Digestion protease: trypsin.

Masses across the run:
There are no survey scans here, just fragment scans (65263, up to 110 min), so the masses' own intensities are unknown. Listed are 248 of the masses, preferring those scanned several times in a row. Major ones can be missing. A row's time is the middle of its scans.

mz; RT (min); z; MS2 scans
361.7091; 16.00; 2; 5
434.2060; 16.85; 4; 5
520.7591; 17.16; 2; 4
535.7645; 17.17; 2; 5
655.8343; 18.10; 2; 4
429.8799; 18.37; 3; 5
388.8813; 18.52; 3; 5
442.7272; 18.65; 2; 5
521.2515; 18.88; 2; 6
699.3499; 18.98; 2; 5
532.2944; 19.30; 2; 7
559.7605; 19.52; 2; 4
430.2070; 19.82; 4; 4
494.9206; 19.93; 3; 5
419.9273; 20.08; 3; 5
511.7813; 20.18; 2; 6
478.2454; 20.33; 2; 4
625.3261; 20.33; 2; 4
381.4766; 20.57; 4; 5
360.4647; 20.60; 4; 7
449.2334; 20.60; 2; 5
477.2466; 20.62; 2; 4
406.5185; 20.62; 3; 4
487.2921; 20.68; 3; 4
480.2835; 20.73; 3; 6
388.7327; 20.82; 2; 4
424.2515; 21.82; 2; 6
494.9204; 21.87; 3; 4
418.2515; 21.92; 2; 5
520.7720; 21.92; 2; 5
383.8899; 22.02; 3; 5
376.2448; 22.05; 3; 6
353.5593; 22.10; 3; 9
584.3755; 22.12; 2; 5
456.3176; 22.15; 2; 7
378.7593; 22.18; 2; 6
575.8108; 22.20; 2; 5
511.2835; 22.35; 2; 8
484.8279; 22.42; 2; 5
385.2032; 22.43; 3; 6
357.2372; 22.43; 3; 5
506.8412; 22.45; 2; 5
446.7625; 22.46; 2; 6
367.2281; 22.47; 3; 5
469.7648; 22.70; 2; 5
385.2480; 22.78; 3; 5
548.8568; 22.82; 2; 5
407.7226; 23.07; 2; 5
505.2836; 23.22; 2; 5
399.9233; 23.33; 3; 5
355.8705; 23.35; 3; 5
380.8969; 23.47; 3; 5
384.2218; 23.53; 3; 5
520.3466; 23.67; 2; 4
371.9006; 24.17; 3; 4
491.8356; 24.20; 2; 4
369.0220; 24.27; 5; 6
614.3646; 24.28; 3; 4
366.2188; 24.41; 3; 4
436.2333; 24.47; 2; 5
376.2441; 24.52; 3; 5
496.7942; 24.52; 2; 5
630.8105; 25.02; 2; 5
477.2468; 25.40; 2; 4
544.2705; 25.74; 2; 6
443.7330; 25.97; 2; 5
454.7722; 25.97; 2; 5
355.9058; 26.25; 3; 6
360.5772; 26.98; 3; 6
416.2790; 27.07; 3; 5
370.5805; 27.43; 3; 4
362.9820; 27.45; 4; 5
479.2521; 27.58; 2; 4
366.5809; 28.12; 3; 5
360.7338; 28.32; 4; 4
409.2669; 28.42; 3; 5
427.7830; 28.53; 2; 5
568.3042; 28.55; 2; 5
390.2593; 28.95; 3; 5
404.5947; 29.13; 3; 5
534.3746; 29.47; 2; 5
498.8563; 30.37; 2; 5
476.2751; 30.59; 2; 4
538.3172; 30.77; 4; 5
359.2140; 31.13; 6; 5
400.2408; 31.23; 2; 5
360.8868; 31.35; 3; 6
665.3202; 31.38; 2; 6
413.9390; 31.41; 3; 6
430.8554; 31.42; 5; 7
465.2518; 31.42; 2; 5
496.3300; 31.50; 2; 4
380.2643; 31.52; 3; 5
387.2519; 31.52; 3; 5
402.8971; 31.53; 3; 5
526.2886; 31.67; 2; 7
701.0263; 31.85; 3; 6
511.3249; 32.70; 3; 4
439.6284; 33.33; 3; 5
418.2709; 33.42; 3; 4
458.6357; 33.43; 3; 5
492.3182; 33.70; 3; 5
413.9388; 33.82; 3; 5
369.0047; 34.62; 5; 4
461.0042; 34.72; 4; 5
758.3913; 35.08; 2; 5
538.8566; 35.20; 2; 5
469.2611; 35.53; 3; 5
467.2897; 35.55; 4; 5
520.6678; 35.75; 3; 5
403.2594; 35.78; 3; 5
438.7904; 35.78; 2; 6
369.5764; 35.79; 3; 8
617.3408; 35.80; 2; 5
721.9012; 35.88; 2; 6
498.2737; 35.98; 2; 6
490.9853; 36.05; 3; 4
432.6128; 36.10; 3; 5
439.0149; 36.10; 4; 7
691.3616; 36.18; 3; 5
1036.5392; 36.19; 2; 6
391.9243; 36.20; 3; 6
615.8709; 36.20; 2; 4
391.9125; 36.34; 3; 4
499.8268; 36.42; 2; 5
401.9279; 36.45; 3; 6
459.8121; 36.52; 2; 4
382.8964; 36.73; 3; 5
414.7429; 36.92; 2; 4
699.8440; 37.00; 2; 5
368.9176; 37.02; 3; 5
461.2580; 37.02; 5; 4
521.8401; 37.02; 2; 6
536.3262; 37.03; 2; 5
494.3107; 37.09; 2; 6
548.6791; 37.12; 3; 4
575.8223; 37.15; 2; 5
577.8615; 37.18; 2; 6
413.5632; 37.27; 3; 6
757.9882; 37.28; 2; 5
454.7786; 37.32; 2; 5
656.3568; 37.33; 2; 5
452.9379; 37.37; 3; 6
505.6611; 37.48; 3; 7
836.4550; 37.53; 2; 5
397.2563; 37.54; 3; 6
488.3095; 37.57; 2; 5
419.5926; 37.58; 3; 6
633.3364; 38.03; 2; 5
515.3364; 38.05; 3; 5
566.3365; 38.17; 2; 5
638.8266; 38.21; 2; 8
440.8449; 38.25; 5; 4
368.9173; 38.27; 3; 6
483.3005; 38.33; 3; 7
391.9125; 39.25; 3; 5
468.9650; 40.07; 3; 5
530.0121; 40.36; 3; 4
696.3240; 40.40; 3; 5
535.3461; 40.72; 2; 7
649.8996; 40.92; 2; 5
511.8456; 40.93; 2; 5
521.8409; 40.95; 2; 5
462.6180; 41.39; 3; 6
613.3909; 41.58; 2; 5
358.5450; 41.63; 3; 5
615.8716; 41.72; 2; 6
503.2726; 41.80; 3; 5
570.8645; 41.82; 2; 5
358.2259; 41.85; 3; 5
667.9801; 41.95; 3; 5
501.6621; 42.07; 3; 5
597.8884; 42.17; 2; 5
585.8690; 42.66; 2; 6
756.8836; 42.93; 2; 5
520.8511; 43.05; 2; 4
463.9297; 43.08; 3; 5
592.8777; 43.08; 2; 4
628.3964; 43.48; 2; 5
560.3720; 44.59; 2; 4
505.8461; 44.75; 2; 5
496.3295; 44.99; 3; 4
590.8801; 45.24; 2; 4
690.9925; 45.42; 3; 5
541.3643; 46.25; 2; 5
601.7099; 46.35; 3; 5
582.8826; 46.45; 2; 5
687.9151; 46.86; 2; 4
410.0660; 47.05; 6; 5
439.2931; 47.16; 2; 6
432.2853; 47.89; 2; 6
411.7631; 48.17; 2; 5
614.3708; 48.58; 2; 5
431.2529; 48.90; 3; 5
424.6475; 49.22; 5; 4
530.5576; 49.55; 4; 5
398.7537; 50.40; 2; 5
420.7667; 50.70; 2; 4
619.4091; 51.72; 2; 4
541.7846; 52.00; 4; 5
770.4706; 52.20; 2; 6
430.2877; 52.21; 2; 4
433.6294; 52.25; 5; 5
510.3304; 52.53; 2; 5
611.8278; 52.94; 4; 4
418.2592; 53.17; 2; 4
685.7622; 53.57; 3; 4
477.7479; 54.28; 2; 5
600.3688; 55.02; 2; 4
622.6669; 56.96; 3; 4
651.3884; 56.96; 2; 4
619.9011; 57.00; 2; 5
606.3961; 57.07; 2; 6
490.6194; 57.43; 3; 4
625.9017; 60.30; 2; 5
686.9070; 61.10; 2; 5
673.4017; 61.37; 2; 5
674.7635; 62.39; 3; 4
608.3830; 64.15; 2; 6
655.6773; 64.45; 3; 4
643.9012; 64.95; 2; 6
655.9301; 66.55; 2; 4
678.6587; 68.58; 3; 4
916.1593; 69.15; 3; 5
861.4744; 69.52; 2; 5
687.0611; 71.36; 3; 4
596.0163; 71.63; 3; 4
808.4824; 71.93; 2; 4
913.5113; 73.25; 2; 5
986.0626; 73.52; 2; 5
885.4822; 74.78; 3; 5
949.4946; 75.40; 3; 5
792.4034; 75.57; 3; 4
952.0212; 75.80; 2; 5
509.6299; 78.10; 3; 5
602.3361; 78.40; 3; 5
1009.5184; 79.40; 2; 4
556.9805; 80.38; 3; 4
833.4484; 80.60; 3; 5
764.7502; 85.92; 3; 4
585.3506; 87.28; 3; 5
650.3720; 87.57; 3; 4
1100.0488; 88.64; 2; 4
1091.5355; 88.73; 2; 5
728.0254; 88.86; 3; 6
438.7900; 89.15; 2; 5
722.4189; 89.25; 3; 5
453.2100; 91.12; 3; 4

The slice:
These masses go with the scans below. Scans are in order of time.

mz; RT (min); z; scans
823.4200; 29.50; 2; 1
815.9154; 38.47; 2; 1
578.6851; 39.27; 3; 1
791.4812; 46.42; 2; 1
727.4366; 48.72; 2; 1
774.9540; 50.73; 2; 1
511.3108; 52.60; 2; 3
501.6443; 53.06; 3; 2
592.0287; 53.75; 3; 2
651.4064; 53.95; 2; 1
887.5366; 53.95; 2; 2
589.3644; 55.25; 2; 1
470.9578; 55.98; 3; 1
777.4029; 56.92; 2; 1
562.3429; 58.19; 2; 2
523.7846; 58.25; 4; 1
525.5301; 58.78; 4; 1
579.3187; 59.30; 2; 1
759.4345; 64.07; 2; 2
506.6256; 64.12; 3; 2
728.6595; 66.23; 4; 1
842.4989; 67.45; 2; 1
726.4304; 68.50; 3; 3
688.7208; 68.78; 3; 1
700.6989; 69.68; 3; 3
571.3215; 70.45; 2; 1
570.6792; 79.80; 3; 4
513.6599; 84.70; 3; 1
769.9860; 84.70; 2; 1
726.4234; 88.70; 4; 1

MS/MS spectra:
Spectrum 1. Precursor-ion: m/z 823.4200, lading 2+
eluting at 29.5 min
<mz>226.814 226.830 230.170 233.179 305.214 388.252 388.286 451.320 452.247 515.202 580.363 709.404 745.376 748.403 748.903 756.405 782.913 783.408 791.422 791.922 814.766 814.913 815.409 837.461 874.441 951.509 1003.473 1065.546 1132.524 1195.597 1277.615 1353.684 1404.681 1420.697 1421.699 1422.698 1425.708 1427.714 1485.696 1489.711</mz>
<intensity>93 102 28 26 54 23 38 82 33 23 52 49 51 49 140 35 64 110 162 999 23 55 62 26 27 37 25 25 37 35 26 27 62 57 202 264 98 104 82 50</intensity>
Peak labels: 451.32 = y1, 580.36 = y2, 709.40 = y3, 837.46 = y4, 951.51 = y5, 1065.55 = y6, 452.25 = b1, 745.38 = b4-CH4SO, 791.42 = precursor-CH4SO^2, 814.91 = precursor-NH3^2, 305.21 = cleaved tag, 815.41 = precursor-NH3^2 M+1
Leading candidate: (tmtpro)-M(ox)ENNQEEK(tmtpro)
How sure: 90%
Other contenders: none in contention

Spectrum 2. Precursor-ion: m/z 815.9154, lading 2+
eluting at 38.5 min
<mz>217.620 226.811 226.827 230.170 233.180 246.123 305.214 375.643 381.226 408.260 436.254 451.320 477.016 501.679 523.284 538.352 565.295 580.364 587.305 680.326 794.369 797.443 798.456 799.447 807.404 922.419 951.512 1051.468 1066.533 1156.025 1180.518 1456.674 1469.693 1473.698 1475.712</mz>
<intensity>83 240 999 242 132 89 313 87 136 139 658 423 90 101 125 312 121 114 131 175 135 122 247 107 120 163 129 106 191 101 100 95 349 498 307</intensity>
Against scan 1, the neutral mass is about 15.01 Da lighter. Recurring here: scan 1's y1, y2 and y5.
Peak labels: 451.32 = y1, 580.36 = y2, 951.51 = y5, 1066.53 = y6, 436.25 = b1, 565.30 = b2, 680.33 = b3, 794.37 = b4, 922.42 = b5, 1051.47 = b6, 1180.52 = b7, 408.26 = a1, 807.40 = precursor-NH3^2, 305.21 = cleaved tag
Leading candidate: (tmtpro)-MEN(deam)NQEEK(tmtpro)
How sure: 99%
Other contenders: none in contention

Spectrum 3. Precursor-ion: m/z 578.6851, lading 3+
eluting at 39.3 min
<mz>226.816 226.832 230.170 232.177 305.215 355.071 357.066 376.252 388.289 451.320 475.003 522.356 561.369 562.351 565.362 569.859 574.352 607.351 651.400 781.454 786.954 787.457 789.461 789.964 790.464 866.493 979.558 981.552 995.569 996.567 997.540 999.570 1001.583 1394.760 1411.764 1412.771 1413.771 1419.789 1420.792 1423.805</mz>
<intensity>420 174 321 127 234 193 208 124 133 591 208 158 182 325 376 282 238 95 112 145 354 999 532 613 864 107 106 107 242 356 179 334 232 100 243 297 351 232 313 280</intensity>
Peak labels: 451.32 = y1, 522.36 = y2, 651.40 = y3, 866.49 = y5, 997.54 = y6, 305.22 = cleaved tag
Leading candidate: (tmtpro)-K(tmtpro)MSQEAK(tmtpro)
How sure: 90%
Other contenders: none in contention

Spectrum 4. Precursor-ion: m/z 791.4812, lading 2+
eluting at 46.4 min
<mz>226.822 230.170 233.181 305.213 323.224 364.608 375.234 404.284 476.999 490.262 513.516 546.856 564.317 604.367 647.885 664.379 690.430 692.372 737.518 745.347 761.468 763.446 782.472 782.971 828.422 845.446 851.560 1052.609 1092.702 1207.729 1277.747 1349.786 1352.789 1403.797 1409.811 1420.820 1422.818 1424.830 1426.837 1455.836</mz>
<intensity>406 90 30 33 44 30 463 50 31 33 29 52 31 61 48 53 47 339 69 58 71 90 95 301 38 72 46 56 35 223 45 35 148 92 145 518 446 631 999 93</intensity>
Peak labels: 375.23 = y3, 490.26 = y4, 845.45 = y7, 737.52 = b1, 851.56 = b2, 1092.70 = b4, 546.86 = b4^2, 1207.73 = b5, 604.37 = b5^2, 647.89 = b6^2, 828.42 = y7-NH3, 782.47 = precursor-H2O^2, 782.97 = precursor-NH3^2, 305.21 = cleaved tag
Leading candidate: (tmtpro)-K(tmtpro)NLQDSLR
How sure: 98%
Other contenders: none in contention

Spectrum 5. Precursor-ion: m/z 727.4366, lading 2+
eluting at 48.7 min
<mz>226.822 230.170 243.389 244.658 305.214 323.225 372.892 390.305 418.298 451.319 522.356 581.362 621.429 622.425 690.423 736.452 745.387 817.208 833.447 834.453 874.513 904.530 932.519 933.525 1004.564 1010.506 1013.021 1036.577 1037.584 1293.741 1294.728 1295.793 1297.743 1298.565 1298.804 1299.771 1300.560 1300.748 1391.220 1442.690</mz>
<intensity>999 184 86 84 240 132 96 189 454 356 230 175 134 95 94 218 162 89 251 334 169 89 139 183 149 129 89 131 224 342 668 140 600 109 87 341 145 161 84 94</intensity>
Peak labels: 451.32 = y1, 522.36 = y2, 621.43 = y3, 736.45 = y4, 1036.58 = y6, 418.30 = b1, 581.36 = b2, 833.45 = b4, 932.52 = b5, 390.31 = a1, 690.42 = a3, 305.21 = cleaved tag
Leading candidate: (tmtpro)-LYHDVAK(tmtpro)
How sure: 99%
Other contenders: none in contention

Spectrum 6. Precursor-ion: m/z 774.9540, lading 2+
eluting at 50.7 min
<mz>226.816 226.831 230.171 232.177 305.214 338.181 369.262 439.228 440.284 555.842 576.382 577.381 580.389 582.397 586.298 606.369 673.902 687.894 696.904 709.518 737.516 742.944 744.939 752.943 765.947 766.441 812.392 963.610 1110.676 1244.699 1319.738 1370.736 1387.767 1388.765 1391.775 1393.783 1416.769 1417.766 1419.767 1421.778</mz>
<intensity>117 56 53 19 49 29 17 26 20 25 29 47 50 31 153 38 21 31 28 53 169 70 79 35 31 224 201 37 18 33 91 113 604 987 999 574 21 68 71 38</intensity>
Peak labels: 338.18 = y2, 439.23 = y3, 586.30 = y4, 812.39 = y6, 737.52 = b1, 963.61 = b3, 1110.68 = b4, 555.84 = b4^2, 606.37 = b5^2, 687.89 = b6^2, 709.52 = a1, 765.95 = precursor-H2O^2, 766.44 = precursor-NH3^2, 305.21 = cleaved tag
Leading candidate: (tmtpro)-K(tmtpro)PEFTYR
How sure: 99%
Other contenders: none in contention

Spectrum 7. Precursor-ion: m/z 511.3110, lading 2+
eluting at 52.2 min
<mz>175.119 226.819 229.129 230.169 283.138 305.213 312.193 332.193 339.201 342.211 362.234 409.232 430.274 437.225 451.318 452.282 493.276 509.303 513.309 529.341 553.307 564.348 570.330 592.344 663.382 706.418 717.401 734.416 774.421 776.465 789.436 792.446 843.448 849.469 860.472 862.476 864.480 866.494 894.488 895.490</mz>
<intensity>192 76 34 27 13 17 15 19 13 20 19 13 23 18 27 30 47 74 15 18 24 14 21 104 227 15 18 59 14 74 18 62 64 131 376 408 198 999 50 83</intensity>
Peak labels: 175.12 = y1, 430.27 = y4, 529.34 = y5, 362.23 = b1, 493.28 = b2, 592.34 = b3, 663.38 = b4, 776.47 = b5, 229.13 = y2-NH3, 342.21 = y3-NH3, 564.35 = a3, 305.21 = cleaved tag
Leading candidate: (tmtpro)-GMVALAR
How sure: 99%
Other contenders: none in contention

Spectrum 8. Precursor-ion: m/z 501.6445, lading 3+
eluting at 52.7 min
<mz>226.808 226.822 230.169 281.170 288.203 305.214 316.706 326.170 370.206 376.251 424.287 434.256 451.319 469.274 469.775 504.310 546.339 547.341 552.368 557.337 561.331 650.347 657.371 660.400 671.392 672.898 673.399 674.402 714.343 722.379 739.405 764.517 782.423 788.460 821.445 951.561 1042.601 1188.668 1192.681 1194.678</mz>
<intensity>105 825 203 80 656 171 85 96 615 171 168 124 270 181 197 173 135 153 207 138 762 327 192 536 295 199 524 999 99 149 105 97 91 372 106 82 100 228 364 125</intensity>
Peak labels: 451.32 = y1, 552.37 = y2, 764.52 = y4, 1042.60 = y6, 739.41 = b3, 370.21 = b3^2, 951.56 = b5, 722.38 = b3-NH3, 821.45 = b4-NH3, 305.21 = cleaved tag
Leading candidate: (tmtpro)-RYDVLTK(tmtpro)
How sure: 90%
Other contenders: none in contention

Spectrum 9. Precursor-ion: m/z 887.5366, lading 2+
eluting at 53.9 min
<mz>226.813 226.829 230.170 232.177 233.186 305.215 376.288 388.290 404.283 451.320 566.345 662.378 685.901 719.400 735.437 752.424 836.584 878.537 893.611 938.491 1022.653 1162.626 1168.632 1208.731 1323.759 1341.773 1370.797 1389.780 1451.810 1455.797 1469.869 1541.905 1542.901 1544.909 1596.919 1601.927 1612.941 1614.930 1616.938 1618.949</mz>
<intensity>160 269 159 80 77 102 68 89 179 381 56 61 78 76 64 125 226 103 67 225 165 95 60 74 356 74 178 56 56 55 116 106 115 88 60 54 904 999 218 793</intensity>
Peak labels: 451.32 = y1, 566.35 = y2, 752.42 = y3, 938.49 = y5, 1370.80 = y6, 685.90 = y6^2, 404.28 = b1, 836.58 = b2, 893.61 = b3, 1022.65 = b4, 1208.73 = b5, 1323.76 = b6, 662.38 = b6^2, 376.29 = a1, 878.54 = precursor-H2O^2, 305.22 = cleaved tag
Leading candidate: (tmtpro)-VK(tmtpro)GEWDK(tmtpro)
How sure: 99%
Other contenders: none in contention

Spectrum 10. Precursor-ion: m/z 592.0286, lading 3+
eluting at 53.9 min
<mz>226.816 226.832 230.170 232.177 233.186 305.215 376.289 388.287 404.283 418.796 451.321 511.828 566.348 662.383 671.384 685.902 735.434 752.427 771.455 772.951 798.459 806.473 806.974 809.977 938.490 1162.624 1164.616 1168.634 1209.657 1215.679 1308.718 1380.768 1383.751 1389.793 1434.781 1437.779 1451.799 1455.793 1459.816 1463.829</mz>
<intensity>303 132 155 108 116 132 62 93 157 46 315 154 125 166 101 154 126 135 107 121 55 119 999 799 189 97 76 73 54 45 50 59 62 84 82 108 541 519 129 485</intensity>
The same neutral mass as scan 9, in a different charge state and at about the same time. Recurring here: that scan's b1, b6^2, y1, y2, y3, y5 and y6^2.
Peak labels: 451.32 = y1, 566.35 = y2, 752.43 = y3, 938.49 = y5, 685.90 = y6^2, 404.28 = b1, 418.80 = b2^2, 511.83 = b4^2, 662.38 = b6^2, 376.29 = a1, 305.22 = cleaved tag
Leading candidate: (tmtpro)-VK(tmtpro)GEWDK(tmtpro)
How sure: 99%
Other contenders: none in contention

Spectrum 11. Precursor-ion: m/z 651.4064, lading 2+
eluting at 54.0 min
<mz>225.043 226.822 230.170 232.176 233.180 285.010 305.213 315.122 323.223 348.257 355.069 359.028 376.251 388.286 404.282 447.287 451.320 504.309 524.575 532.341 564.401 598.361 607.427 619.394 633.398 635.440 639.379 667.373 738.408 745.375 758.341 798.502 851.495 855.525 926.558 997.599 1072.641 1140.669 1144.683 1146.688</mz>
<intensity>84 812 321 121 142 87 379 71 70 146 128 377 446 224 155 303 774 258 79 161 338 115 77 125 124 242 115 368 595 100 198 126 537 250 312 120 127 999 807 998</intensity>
Peak labels: 451.32 = y1, 564.40 = y2, 635.44 = y3, 798.50 = y4, 855.53 = y5, 926.56 = y6, 376.25 = b1, 447.29 = b2, 504.31 = b3, 667.37 = b4, 738.41 = b5, 851.50 = b6, 348.26 = a1, 639.38 = a4, 305.21 = cleaved tag
Leading candidate: (tmtpro)-AAGYALK(tmtpro)
How sure: 99%
Other contenders: none in contention

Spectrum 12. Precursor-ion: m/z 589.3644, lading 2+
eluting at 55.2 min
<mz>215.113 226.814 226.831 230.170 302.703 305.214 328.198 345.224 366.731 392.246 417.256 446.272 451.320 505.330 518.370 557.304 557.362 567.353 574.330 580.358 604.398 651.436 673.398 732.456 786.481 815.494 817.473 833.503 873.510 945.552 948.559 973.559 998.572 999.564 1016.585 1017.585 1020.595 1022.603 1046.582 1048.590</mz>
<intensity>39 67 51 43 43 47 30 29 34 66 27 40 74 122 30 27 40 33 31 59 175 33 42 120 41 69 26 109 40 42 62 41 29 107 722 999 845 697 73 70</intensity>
Peak labels: 345.22 = y3, 446.27 = y4, 574.33 = y5, 673.40 = y6, 786.48 = y7, 392.25 = b1, 505.33 = b2, 604.40 = b3, 732.46 = b4, 833.50 = b5, 215.11 = y2-NH3, 328.20 = y3-NH3, 557.30 = y5-NH3, 815.49 = b5-H2O, 580.36 = precursor-H2O^2, 305.21 = cleaved tag
Leading candidate: (tmtpro)-SLVQTIGR
How sure: 99%
Other contenders: none in contention

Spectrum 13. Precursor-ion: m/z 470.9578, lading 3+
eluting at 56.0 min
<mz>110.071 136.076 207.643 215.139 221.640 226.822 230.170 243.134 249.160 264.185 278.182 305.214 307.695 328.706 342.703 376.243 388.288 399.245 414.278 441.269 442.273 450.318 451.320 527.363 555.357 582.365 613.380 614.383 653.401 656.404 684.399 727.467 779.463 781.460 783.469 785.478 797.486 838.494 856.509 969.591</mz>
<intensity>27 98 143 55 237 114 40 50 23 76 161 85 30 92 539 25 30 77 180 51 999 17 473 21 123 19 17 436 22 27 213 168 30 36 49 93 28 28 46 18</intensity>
Peak labels: none made
Leading candidate: none found

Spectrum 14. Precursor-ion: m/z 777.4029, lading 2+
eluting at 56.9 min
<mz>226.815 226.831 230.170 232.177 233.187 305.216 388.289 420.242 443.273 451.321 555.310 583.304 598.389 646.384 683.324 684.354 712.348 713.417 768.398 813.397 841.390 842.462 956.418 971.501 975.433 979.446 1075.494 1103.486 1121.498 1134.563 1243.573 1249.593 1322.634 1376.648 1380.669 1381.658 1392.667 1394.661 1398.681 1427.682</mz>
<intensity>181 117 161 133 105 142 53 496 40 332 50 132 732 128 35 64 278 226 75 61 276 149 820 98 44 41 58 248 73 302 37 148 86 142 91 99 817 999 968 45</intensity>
Peak labels: 451.32 = y1, 598.39 = y2, 713.42 = y3, 842.46 = y4, 971.50 = y5, 1134.56 = y6, 420.24 = b1, 583.30 = b2, 712.35 = b3, 841.39 = b4, 956.42 = b5, 1103.49 = b6, 555.31 = a2, 684.35 = a3, 813.40 = a4, 1075.49 = a6, 768.40 = precursor-H2O^2, 305.22 = cleaved tag
Leading candidate: (tmtpro)-DYEEDFK(tmtpro)
How sure: 99%
Other contenders: none in contention

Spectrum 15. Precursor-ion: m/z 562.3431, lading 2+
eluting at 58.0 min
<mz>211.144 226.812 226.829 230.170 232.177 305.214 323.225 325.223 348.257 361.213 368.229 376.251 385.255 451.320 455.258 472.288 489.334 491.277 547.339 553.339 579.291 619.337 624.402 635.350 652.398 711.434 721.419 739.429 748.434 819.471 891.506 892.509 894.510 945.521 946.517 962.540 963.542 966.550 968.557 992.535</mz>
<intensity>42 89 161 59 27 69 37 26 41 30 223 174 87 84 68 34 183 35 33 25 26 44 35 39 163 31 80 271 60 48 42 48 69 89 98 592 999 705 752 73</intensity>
Peak labels: 385.26 = y3, 472.29 = y4, 635.35 = y5, 748.43 = y6, 376.25 = b1, 489.33 = b2, 652.40 = b3, 739.43 = b4, 368.23 = y3-NH3, 455.26 = y4-NH3, 721.42 = b4-H2O, 348.26 = a1, 624.40 = a3, 711.43 = a4, 553.34 = precursor-H2O^2, 305.21 = cleaved tag
Leading candidate: (tmtpro)-ALYSPIR
How sure: 75%
Other contenders: (tmtpro)-AIYSPLR - 20%
Mass alone cannot separate the I and L versions.

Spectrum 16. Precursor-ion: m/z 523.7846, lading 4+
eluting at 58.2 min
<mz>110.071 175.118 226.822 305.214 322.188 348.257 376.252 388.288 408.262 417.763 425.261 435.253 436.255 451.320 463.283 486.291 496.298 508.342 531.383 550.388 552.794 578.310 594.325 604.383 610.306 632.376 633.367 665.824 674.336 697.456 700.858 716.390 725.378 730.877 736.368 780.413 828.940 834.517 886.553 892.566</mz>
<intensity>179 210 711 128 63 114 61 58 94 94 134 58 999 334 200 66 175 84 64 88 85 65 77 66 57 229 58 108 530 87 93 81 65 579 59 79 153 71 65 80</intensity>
Peak labels: 175.12 = y1, 425.26 = y3, 496.30 = y4, 552.79 = y8^2, 610.31 = y9^2, 674.34 = y11^2, 730.88 = y12^2, 780.41 = y13^2, 828.94 = y14^2, 436.26 = b1, 632.38 = b3, 594.33 = b13^3, 665.82 = y11-NH3^2, 408.26 = a1, 604.38 = a3, 322.19 = int HAI, 110.07 = immonium H, 305.21 = cleaved tag
Leading candidate: (tmtpro)-MPVLGADREWHAIHR
How sure: 99%
Other contenders: none in contention

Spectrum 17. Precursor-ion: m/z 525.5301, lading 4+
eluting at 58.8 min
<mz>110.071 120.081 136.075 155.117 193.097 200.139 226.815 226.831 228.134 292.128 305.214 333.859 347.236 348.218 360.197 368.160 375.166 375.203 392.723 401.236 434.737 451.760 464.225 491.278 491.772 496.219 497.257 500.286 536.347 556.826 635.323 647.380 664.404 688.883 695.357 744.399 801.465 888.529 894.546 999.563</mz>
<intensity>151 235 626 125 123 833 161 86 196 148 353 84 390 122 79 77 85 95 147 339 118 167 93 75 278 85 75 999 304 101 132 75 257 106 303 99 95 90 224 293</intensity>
Peak labels: 360.20 = y3, 497.26 = y4, 695.36 = y6, 110.07 = immonium H, 120.08 = immonium F, 136.08 = immonium Y, 305.21 = cleaved tag
Leading candidate: (tmtpro)-NIFGYQYTIPTHQGR
How sure: 60%
Other contenders: none in contention

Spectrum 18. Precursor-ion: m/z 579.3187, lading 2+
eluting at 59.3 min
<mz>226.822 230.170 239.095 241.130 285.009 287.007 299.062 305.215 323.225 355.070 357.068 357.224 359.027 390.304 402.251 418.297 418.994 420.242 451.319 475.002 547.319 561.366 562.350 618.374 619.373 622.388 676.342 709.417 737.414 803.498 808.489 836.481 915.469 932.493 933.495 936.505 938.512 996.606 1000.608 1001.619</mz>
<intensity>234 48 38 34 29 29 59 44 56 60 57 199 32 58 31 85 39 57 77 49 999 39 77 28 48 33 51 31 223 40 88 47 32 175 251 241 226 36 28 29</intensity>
Peak labels: 418.30 = b1, 622.39 = b3, 737.41 = b4, 836.48 = b5, 357.22 = y3-CH4SO, 676.34 = y6-CH4SO, 390.30 = a1, 709.42 = a4, 808.49 = a5, 547.32 = precursor-CH4SO^2, 305.22 = cleaved tag
Leading candidate: (tmtpro)-IGFDVM(ox)R
How sure: 90%
Other contenders: none in contention

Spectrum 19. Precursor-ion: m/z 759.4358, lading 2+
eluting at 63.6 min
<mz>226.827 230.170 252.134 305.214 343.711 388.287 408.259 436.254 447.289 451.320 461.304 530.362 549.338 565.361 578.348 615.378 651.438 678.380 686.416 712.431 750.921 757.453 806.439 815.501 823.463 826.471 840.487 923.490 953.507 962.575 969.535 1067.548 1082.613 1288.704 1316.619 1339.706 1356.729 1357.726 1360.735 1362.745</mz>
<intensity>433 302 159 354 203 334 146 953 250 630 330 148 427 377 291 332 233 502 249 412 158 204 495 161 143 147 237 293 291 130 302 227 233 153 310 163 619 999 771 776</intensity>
Peak labels: 451.32 = y1, 565.36 = y2, 712.43 = y3, 840.49 = y4, 969.54 = y5, 1082.61 = y6, 436.25 = b1, 549.34 = b2, 678.38 = b3, 806.44 = b4, 953.51 = b5, 1067.55 = b6, 823.46 = y4-NH3, 408.26 = a1, 750.92 = precursor-NH3^2, 305.21 = cleaved tag
Leading candidate: (tmtpro)-MLEQFNK(tmtpro)
How sure: 60%
Other contenders: (tmtpro)-MIEQFNK(tmtpro) - 35%
Mass alone cannot separate the I and L versions.
Probable second peptide in the scan: (tmtpro)-AAPAAASMTIPK(tmtpro)PAYQGPAGAAEER/4 at m/z 759.41, with 447.29 = b2, 615.38 = b4, 686.42 = b5, 757.45 = b6, 1316.62 = y13

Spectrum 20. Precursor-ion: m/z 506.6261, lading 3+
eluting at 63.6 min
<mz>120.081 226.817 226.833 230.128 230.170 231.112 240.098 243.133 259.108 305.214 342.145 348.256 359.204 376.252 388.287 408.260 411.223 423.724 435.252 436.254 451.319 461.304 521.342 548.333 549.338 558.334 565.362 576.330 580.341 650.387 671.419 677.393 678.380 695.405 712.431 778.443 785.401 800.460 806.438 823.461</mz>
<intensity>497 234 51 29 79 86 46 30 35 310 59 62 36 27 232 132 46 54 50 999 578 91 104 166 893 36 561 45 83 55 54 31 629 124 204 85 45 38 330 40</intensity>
Peak labels: 451.32 = y1, 565.36 = y2, 712.43 = y3, 436.25 = b1, 549.34 = b2, 678.38 = b3, 806.44 = b4, 548.33 = y2-NH3, 695.41 = y3-NH3, 823.46 = y4-NH3, 408.26 = a1, 521.34 = a2, 650.39 = a3, 778.44 = a4, 243.13 = int LE, 120.08 = immonium F, 305.21 = cleaved tag
Leading candidate: (tmtpro)-MLEQFNK(tmtpro)
How sure: 60%
Other contenders: (tmtpro)-MIEQFNK(tmtpro) - 35%
Mass alone cannot separate the I and L versions.

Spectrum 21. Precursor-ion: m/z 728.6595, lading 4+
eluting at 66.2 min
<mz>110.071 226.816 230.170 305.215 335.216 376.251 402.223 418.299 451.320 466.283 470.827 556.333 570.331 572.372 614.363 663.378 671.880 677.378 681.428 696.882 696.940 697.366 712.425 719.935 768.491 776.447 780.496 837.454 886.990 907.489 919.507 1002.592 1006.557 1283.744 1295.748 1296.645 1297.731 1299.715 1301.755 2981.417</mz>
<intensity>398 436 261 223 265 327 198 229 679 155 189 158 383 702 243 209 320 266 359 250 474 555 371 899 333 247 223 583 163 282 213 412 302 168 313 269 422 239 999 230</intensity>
Peak labels: 451.32 = y1, 470.83 = y3^2, 614.36 = y6^2, 671.88 = y7^2, 837.45 = y10^2, 886.99 = y11^2, 376.25 = b1, 572.37 = b3, 768.49 = b5, 1002.59 = b7, 570.33 = b8^2, 663.38 = b10^2, 110.07 = immonium H, 305.22 = cleaved tag
Leading candidate: (tmtpro)-APVPVYAHVSMIN(deam)GDDGK(tmtpro)K(tmtpro)
How sure: 98%
Other contenders: none in contention

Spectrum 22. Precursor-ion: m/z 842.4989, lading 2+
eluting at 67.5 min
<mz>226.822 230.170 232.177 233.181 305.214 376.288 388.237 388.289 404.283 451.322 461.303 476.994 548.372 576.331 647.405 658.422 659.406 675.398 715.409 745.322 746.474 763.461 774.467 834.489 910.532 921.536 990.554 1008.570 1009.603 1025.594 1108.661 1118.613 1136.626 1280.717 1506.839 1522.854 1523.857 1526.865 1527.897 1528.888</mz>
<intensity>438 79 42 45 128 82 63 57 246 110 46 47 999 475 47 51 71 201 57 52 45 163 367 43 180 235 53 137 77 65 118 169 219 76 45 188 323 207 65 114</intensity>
Peak labels: 451.32 = y1, 548.37 = y2, 763.46 = y4, 910.53 = y5, 1009.60 = y6, 1108.66 = y7, 1280.72 = y9, 404.28 = b1, 461.30 = b2, 576.33 = b3, 675.40 = b4, 774.47 = b5, 921.54 = b6, 1008.57 = b7, 1136.63 = b8, 658.42 = y3-H2O, 659.41 = y3-NH3, 990.55 = b7-H2O, 1118.61 = b8-H2O, 376.29 = a1, 647.41 = a4, 746.47 = a5, 305.21 = cleaved tag
Leading candidate: (tmtpro)-VGDVVFSQPK(tmtpro)
How sure: 99%
Other contenders: none in contention

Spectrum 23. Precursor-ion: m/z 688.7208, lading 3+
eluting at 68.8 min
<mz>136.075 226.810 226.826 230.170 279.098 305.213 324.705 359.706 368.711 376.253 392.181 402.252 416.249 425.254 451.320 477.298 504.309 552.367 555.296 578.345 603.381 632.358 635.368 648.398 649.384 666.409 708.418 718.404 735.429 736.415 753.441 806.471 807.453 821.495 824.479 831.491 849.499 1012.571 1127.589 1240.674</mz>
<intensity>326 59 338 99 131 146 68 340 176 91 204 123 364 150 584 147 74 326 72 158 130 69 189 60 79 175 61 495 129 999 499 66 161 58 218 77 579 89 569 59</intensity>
Peak labels: 451.32 = y1, 552.37 = y2, 666.41 = y3, 753.44 = y4, 824.48 = y5, 376.25 = b1, 477.30 = b2, 578.35 = b3, 635.37 = b4, 736.42 = b5, 849.50 = b6, 1012.57 = b7, 1127.59 = b8, 1240.67 = b9, 648.40 = y3-H2O, 649.38 = y3-NH3, 324.71 = y3-H2O^2, 735.43 = y4-H2O, 368.71 = y4-NH3^2, 806.47 = y5-H2O, 807.45 = y5-NH3, 718.40 = b5-H2O, 831.49 = b6-H2O, 708.42 = a5, 279.10 = int YD, 392.18 = int LYD, 136.08 = immonium Y, 305.21 = cleaved tag
Leading candidate: (tmtpro)-ATTGTLYDLASNTK(tmtpro)
How sure: 99%
Other contenders: none in contention

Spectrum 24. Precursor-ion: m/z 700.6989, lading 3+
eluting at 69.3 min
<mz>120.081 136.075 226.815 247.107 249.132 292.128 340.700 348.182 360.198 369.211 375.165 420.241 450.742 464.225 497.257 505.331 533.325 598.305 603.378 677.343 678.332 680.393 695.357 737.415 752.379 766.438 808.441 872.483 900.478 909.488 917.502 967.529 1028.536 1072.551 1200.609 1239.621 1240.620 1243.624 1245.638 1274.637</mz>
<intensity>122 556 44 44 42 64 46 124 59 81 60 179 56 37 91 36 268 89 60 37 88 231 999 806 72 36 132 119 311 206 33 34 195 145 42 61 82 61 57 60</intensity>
Peak labels: 360.20 = y3, 497.26 = y4, 249.13 = y4^2, 598.31 = y5, 695.36 = y6, 348.18 = y6^2, 808.44 = y7, 909.49 = y8, 1072.55 = y9, 1200.61 = y10, 420.24 = b1, 533.33 = b2, 680.39 = b3, 737.42 = b4, 900.48 = b5, 1028.54 = b6, 677.34 = y6-H2O, 678.33 = y6-NH3, 1274.64 = b8-H2O, 505.33 = a2, 872.48 = a5, 292.13 = int YQ, 464.23 = int PTHQ, 120.08 = immonium F, 136.08 = immonium Y
Leading candidate: (tmtpro)-N(deam)IFGYQYTIPTHQGR
How sure: 99%
Other contenders: none in contention

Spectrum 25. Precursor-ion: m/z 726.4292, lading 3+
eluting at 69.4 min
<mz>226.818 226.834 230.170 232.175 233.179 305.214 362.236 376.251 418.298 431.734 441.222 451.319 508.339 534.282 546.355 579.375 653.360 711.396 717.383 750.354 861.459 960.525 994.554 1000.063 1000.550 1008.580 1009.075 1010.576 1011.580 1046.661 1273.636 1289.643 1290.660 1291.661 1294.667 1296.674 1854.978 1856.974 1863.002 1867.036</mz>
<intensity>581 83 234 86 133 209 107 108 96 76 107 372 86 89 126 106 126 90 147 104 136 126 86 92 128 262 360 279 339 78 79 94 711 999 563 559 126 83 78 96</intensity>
Peak labels: 451.32 = y1, 362.24 = b1, 534.28 = b3, 750.35 = b5, 1294.67 = b10, 305.21 = cleaved tag
Leading candidate: (tmtpro)-GGDSELNGLFK(tmtpro)K(tmtpro)
How sure: 65%
Other contenders: none in contention

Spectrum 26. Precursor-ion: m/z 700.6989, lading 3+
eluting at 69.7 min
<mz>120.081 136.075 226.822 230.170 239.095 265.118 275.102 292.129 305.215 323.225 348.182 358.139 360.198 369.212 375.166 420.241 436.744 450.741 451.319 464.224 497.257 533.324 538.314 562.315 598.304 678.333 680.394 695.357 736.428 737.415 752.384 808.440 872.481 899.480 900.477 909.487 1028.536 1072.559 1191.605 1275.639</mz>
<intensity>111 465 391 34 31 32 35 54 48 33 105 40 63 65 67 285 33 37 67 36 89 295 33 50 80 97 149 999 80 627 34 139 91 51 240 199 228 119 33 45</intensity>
The same precursor as scan 24 and at about the same time. The peaks in common include that scan's y3, y4, y5, y6, y6^2, y7, y8 and y9.
Peak labels: 360.20 = y3, 497.26 = y4, 598.30 = y5, 695.36 = y6, 348.18 = y6^2, 808.44 = y7, 909.49 = y8, 1072.56 = y9, 420.24 = b1, 533.32 = b2, 680.39 = b3, 737.42 = b4, 900.48 = b5, 1028.54 = b6, 1191.61 = b7, 678.33 = y6-NH3, 872.48 = a5, 265.12 = int YT, 292.13 = int YQ, 464.22 = int PTHQ, 120.08 = immonium F, 136.08 = immonium Y, 305.22 = cleaved tag
Leading candidate: (tmtpro)-N(deam)IFGYQYTIPTHQGR
How sure: 99%
Other contenders: none in contention

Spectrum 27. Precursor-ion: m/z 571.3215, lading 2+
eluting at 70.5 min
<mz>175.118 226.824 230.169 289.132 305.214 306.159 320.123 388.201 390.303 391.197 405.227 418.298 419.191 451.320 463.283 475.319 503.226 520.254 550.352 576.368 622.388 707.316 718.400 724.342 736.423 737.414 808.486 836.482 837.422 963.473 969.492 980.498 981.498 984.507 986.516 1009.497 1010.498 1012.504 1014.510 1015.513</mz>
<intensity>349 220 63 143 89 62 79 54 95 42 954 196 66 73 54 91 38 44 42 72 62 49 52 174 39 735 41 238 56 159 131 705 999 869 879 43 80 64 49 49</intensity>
Relative to scan 18, the neutral mass is about 15.99 Da lighter. Shared peaks include that scan's b1, b3, b4 and b5.
Peak labels: 175.12 = y1, 306.16 = y2, 405.23 = y3, 520.25 = y4, 724.34 = y6, 418.30 = b1, 475.32 = b2, 622.39 = b3, 737.41 = b4, 836.48 = b5, 289.13 = y2-NH3, 388.20 = y3-NH3, 503.23 = y4-NH3, 707.32 = y6-NH3, 390.30 = a1, 808.49 = a5, 320.12 = int GFD, 419.19 = int GFDV, 305.21 = cleaved tag
Leading candidate: (tmtpro)-IGFDVMR
How sure: 99%
Other contenders: none in contention

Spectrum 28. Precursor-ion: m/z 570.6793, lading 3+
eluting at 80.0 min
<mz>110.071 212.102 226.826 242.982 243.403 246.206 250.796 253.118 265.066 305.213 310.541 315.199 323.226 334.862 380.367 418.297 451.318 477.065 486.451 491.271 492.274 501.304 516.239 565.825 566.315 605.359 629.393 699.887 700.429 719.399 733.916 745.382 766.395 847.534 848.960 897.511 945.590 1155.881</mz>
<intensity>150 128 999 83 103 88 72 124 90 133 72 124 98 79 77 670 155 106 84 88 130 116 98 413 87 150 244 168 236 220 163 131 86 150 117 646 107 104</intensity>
Peak labels: none made
Leading candidate: none found

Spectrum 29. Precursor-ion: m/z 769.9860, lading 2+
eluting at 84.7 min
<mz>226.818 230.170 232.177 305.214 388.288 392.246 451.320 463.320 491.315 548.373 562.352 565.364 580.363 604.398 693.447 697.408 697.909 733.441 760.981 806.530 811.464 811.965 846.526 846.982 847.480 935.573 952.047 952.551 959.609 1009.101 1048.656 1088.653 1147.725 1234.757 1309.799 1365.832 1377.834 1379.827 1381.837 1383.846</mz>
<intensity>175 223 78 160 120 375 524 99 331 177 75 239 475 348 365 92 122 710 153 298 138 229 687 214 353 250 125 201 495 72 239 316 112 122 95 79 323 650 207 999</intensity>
Peak labels: 451.32 = y1, 580.36 = y2, 693.45 = y3, 806.53 = y4, 935.57 = y5, 1048.66 = y6, 1147.73 = y7, 392.25 = b1, 491.32 = b2, 604.40 = b3, 733.44 = b4, 846.53 = b5, 959.61 = b6, 1088.65 = b7, 562.35 = y2-H2O, 565.36 = y7-H2O^2, 463.32 = a2, 760.98 = precursor-H2O^2, 305.21 = cleaved tag
Leading candidate: (tmtpro)-SVLELIEK(tmtpro)
How sure: 99%
Other contenders: none in contention

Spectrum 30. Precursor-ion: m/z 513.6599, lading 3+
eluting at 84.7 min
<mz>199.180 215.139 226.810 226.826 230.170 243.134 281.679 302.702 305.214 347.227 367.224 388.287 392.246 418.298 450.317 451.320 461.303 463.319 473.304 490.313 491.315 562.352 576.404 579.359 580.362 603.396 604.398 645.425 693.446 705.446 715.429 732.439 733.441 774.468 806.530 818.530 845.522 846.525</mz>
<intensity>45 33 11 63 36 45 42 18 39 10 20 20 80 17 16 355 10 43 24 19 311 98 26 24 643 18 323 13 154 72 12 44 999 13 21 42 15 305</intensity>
Same neutral mass as scan 29, in a different charge state and at about the same time. The peaks in common include that scan's b2, b3, b4, b5, y1, y2, y3 and y4.
Peak labels: 451.32 = y1, 580.36 = y2, 693.45 = y3, 347.23 = y3^2, 806.53 = y4, 392.25 = b1, 491.32 = b2, 604.40 = b3, 733.44 = b4, 846.53 = b5, 562.35 = y2-H2O, 281.68 = y2-H2O^2, 473.30 = b2-H2O, 715.43 = b4-H2O, 463.32 = a2, 576.40 = a3, 705.45 = a4, 818.53 = a5, 215.14 = int LE-CO, 243.13 = int LE, 305.21 = cleaved tag
Leading candidate: (tmtpro)-SVLELIEK(tmtpro)
How sure: 99%
Other contenders: none in contention

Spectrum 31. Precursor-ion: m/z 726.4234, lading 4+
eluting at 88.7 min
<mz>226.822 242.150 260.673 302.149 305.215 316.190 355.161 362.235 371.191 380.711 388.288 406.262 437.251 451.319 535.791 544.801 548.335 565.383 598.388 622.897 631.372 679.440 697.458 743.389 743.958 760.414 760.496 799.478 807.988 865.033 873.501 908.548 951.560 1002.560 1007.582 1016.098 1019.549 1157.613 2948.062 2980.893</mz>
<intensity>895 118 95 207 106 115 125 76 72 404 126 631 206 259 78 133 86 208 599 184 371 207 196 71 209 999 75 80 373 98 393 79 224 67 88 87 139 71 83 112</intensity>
Peak labels: 451.32 = y1, 598.39 = y2, 697.46 = y3, 565.38 = y4^2, 622.90 = y5^2, 679.44 = y6^2, 743.96 = y7^2, 807.99 = y8^2, 951.56 = y11^2, 406.26 = b1, 631.37 = b3, 760.41 = b4, 873.50 = b5, 799.48 = y8-NH3^2, 743.39 = b4-NH3, 1157.61 = b8-H2O, 242.15 = int LQ, 355.16 = int PQE, 371.19 = int QEL, 548.34 = int DK(tmtpro), 305.22 = cleaved tag
Leading candidate: (tmtpro)-TPQELQSSLQELDK(tmtpro)VFK(tmtpro)
How sure: 99%
Other contenders: none in contention

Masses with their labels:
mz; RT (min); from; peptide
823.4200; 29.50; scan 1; (tmtpro)-M(ox)ENNQEEK(tmtpro)
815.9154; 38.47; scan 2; (tmtpro)-MEN(deam)NQEEK(tmtpro)
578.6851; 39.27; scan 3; (tmtpro)-K(tmtpro)MSQEAK(tmtpro)
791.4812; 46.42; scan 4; (tmtpro)-K(tmtpro)NLQDSLR
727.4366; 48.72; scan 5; (tmtpro)-LYHDVAK(tmtpro)
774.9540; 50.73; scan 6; (tmtpro)-K(tmtpro)PEFTYR
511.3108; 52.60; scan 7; (tmtpro)-GMVALAR
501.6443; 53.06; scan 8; (tmtpro)-RYDVLTK(tmtpro)
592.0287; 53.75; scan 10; (tmtpro)-VK(tmtpro)GEWDK(tmtpro)
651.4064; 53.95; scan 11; (tmtpro)-AAGYALK(tmtpro)
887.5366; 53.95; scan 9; (tmtpro)-VK(tmtpro)GEWDK(tmtpro)
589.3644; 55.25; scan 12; (tmtpro)-SLVQTIGR
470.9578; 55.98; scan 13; not assigned
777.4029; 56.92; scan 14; (tmtpro)-DYEEDFK(tmtpro)
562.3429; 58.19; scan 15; (tmtpro)-ALYSPIR (I or L uncertain)
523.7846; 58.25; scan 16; (tmtpro)-MPVLGADREWHAIHR
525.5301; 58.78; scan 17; (tmtpro)-NIFGYQYTIPTHQGR (uncertain)
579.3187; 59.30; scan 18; (tmtpro)-IGFDVM(ox)R
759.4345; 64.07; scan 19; (tmtpro)-MLEQFNK(tmtpro) (I or L uncertain)
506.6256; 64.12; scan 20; (tmtpro)-MLEQFNK(tmtpro) (I or L uncertain)
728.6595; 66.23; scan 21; (tmtpro)-APVPVYAHVSMIN(deam)GDDGK(tmtpro)K(tmtpro)
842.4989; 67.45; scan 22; (tmtpro)-VGDVVFSQPK(tmtpro)
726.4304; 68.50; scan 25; (tmtpro)-GGDSELNGLFK(tmtpro)K(tmtpro) (uncertain)
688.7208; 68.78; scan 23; (tmtpro)-ATTGTLYDLASNTK(tmtpro)
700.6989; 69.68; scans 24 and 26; (tmtpro)-N(deam)IFGYQYTIPTHQGR
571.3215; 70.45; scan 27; (tmtpro)-IGFDVMR
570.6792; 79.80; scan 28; not assigned
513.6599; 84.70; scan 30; (tmtpro)-SVLELIEK(tmtpro)
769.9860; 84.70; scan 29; (tmtpro)-SVLELIEK(tmtpro)
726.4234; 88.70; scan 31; (tmtpro)-TPQELQSSLQELDK(tmtpro)VFK(tmtpro)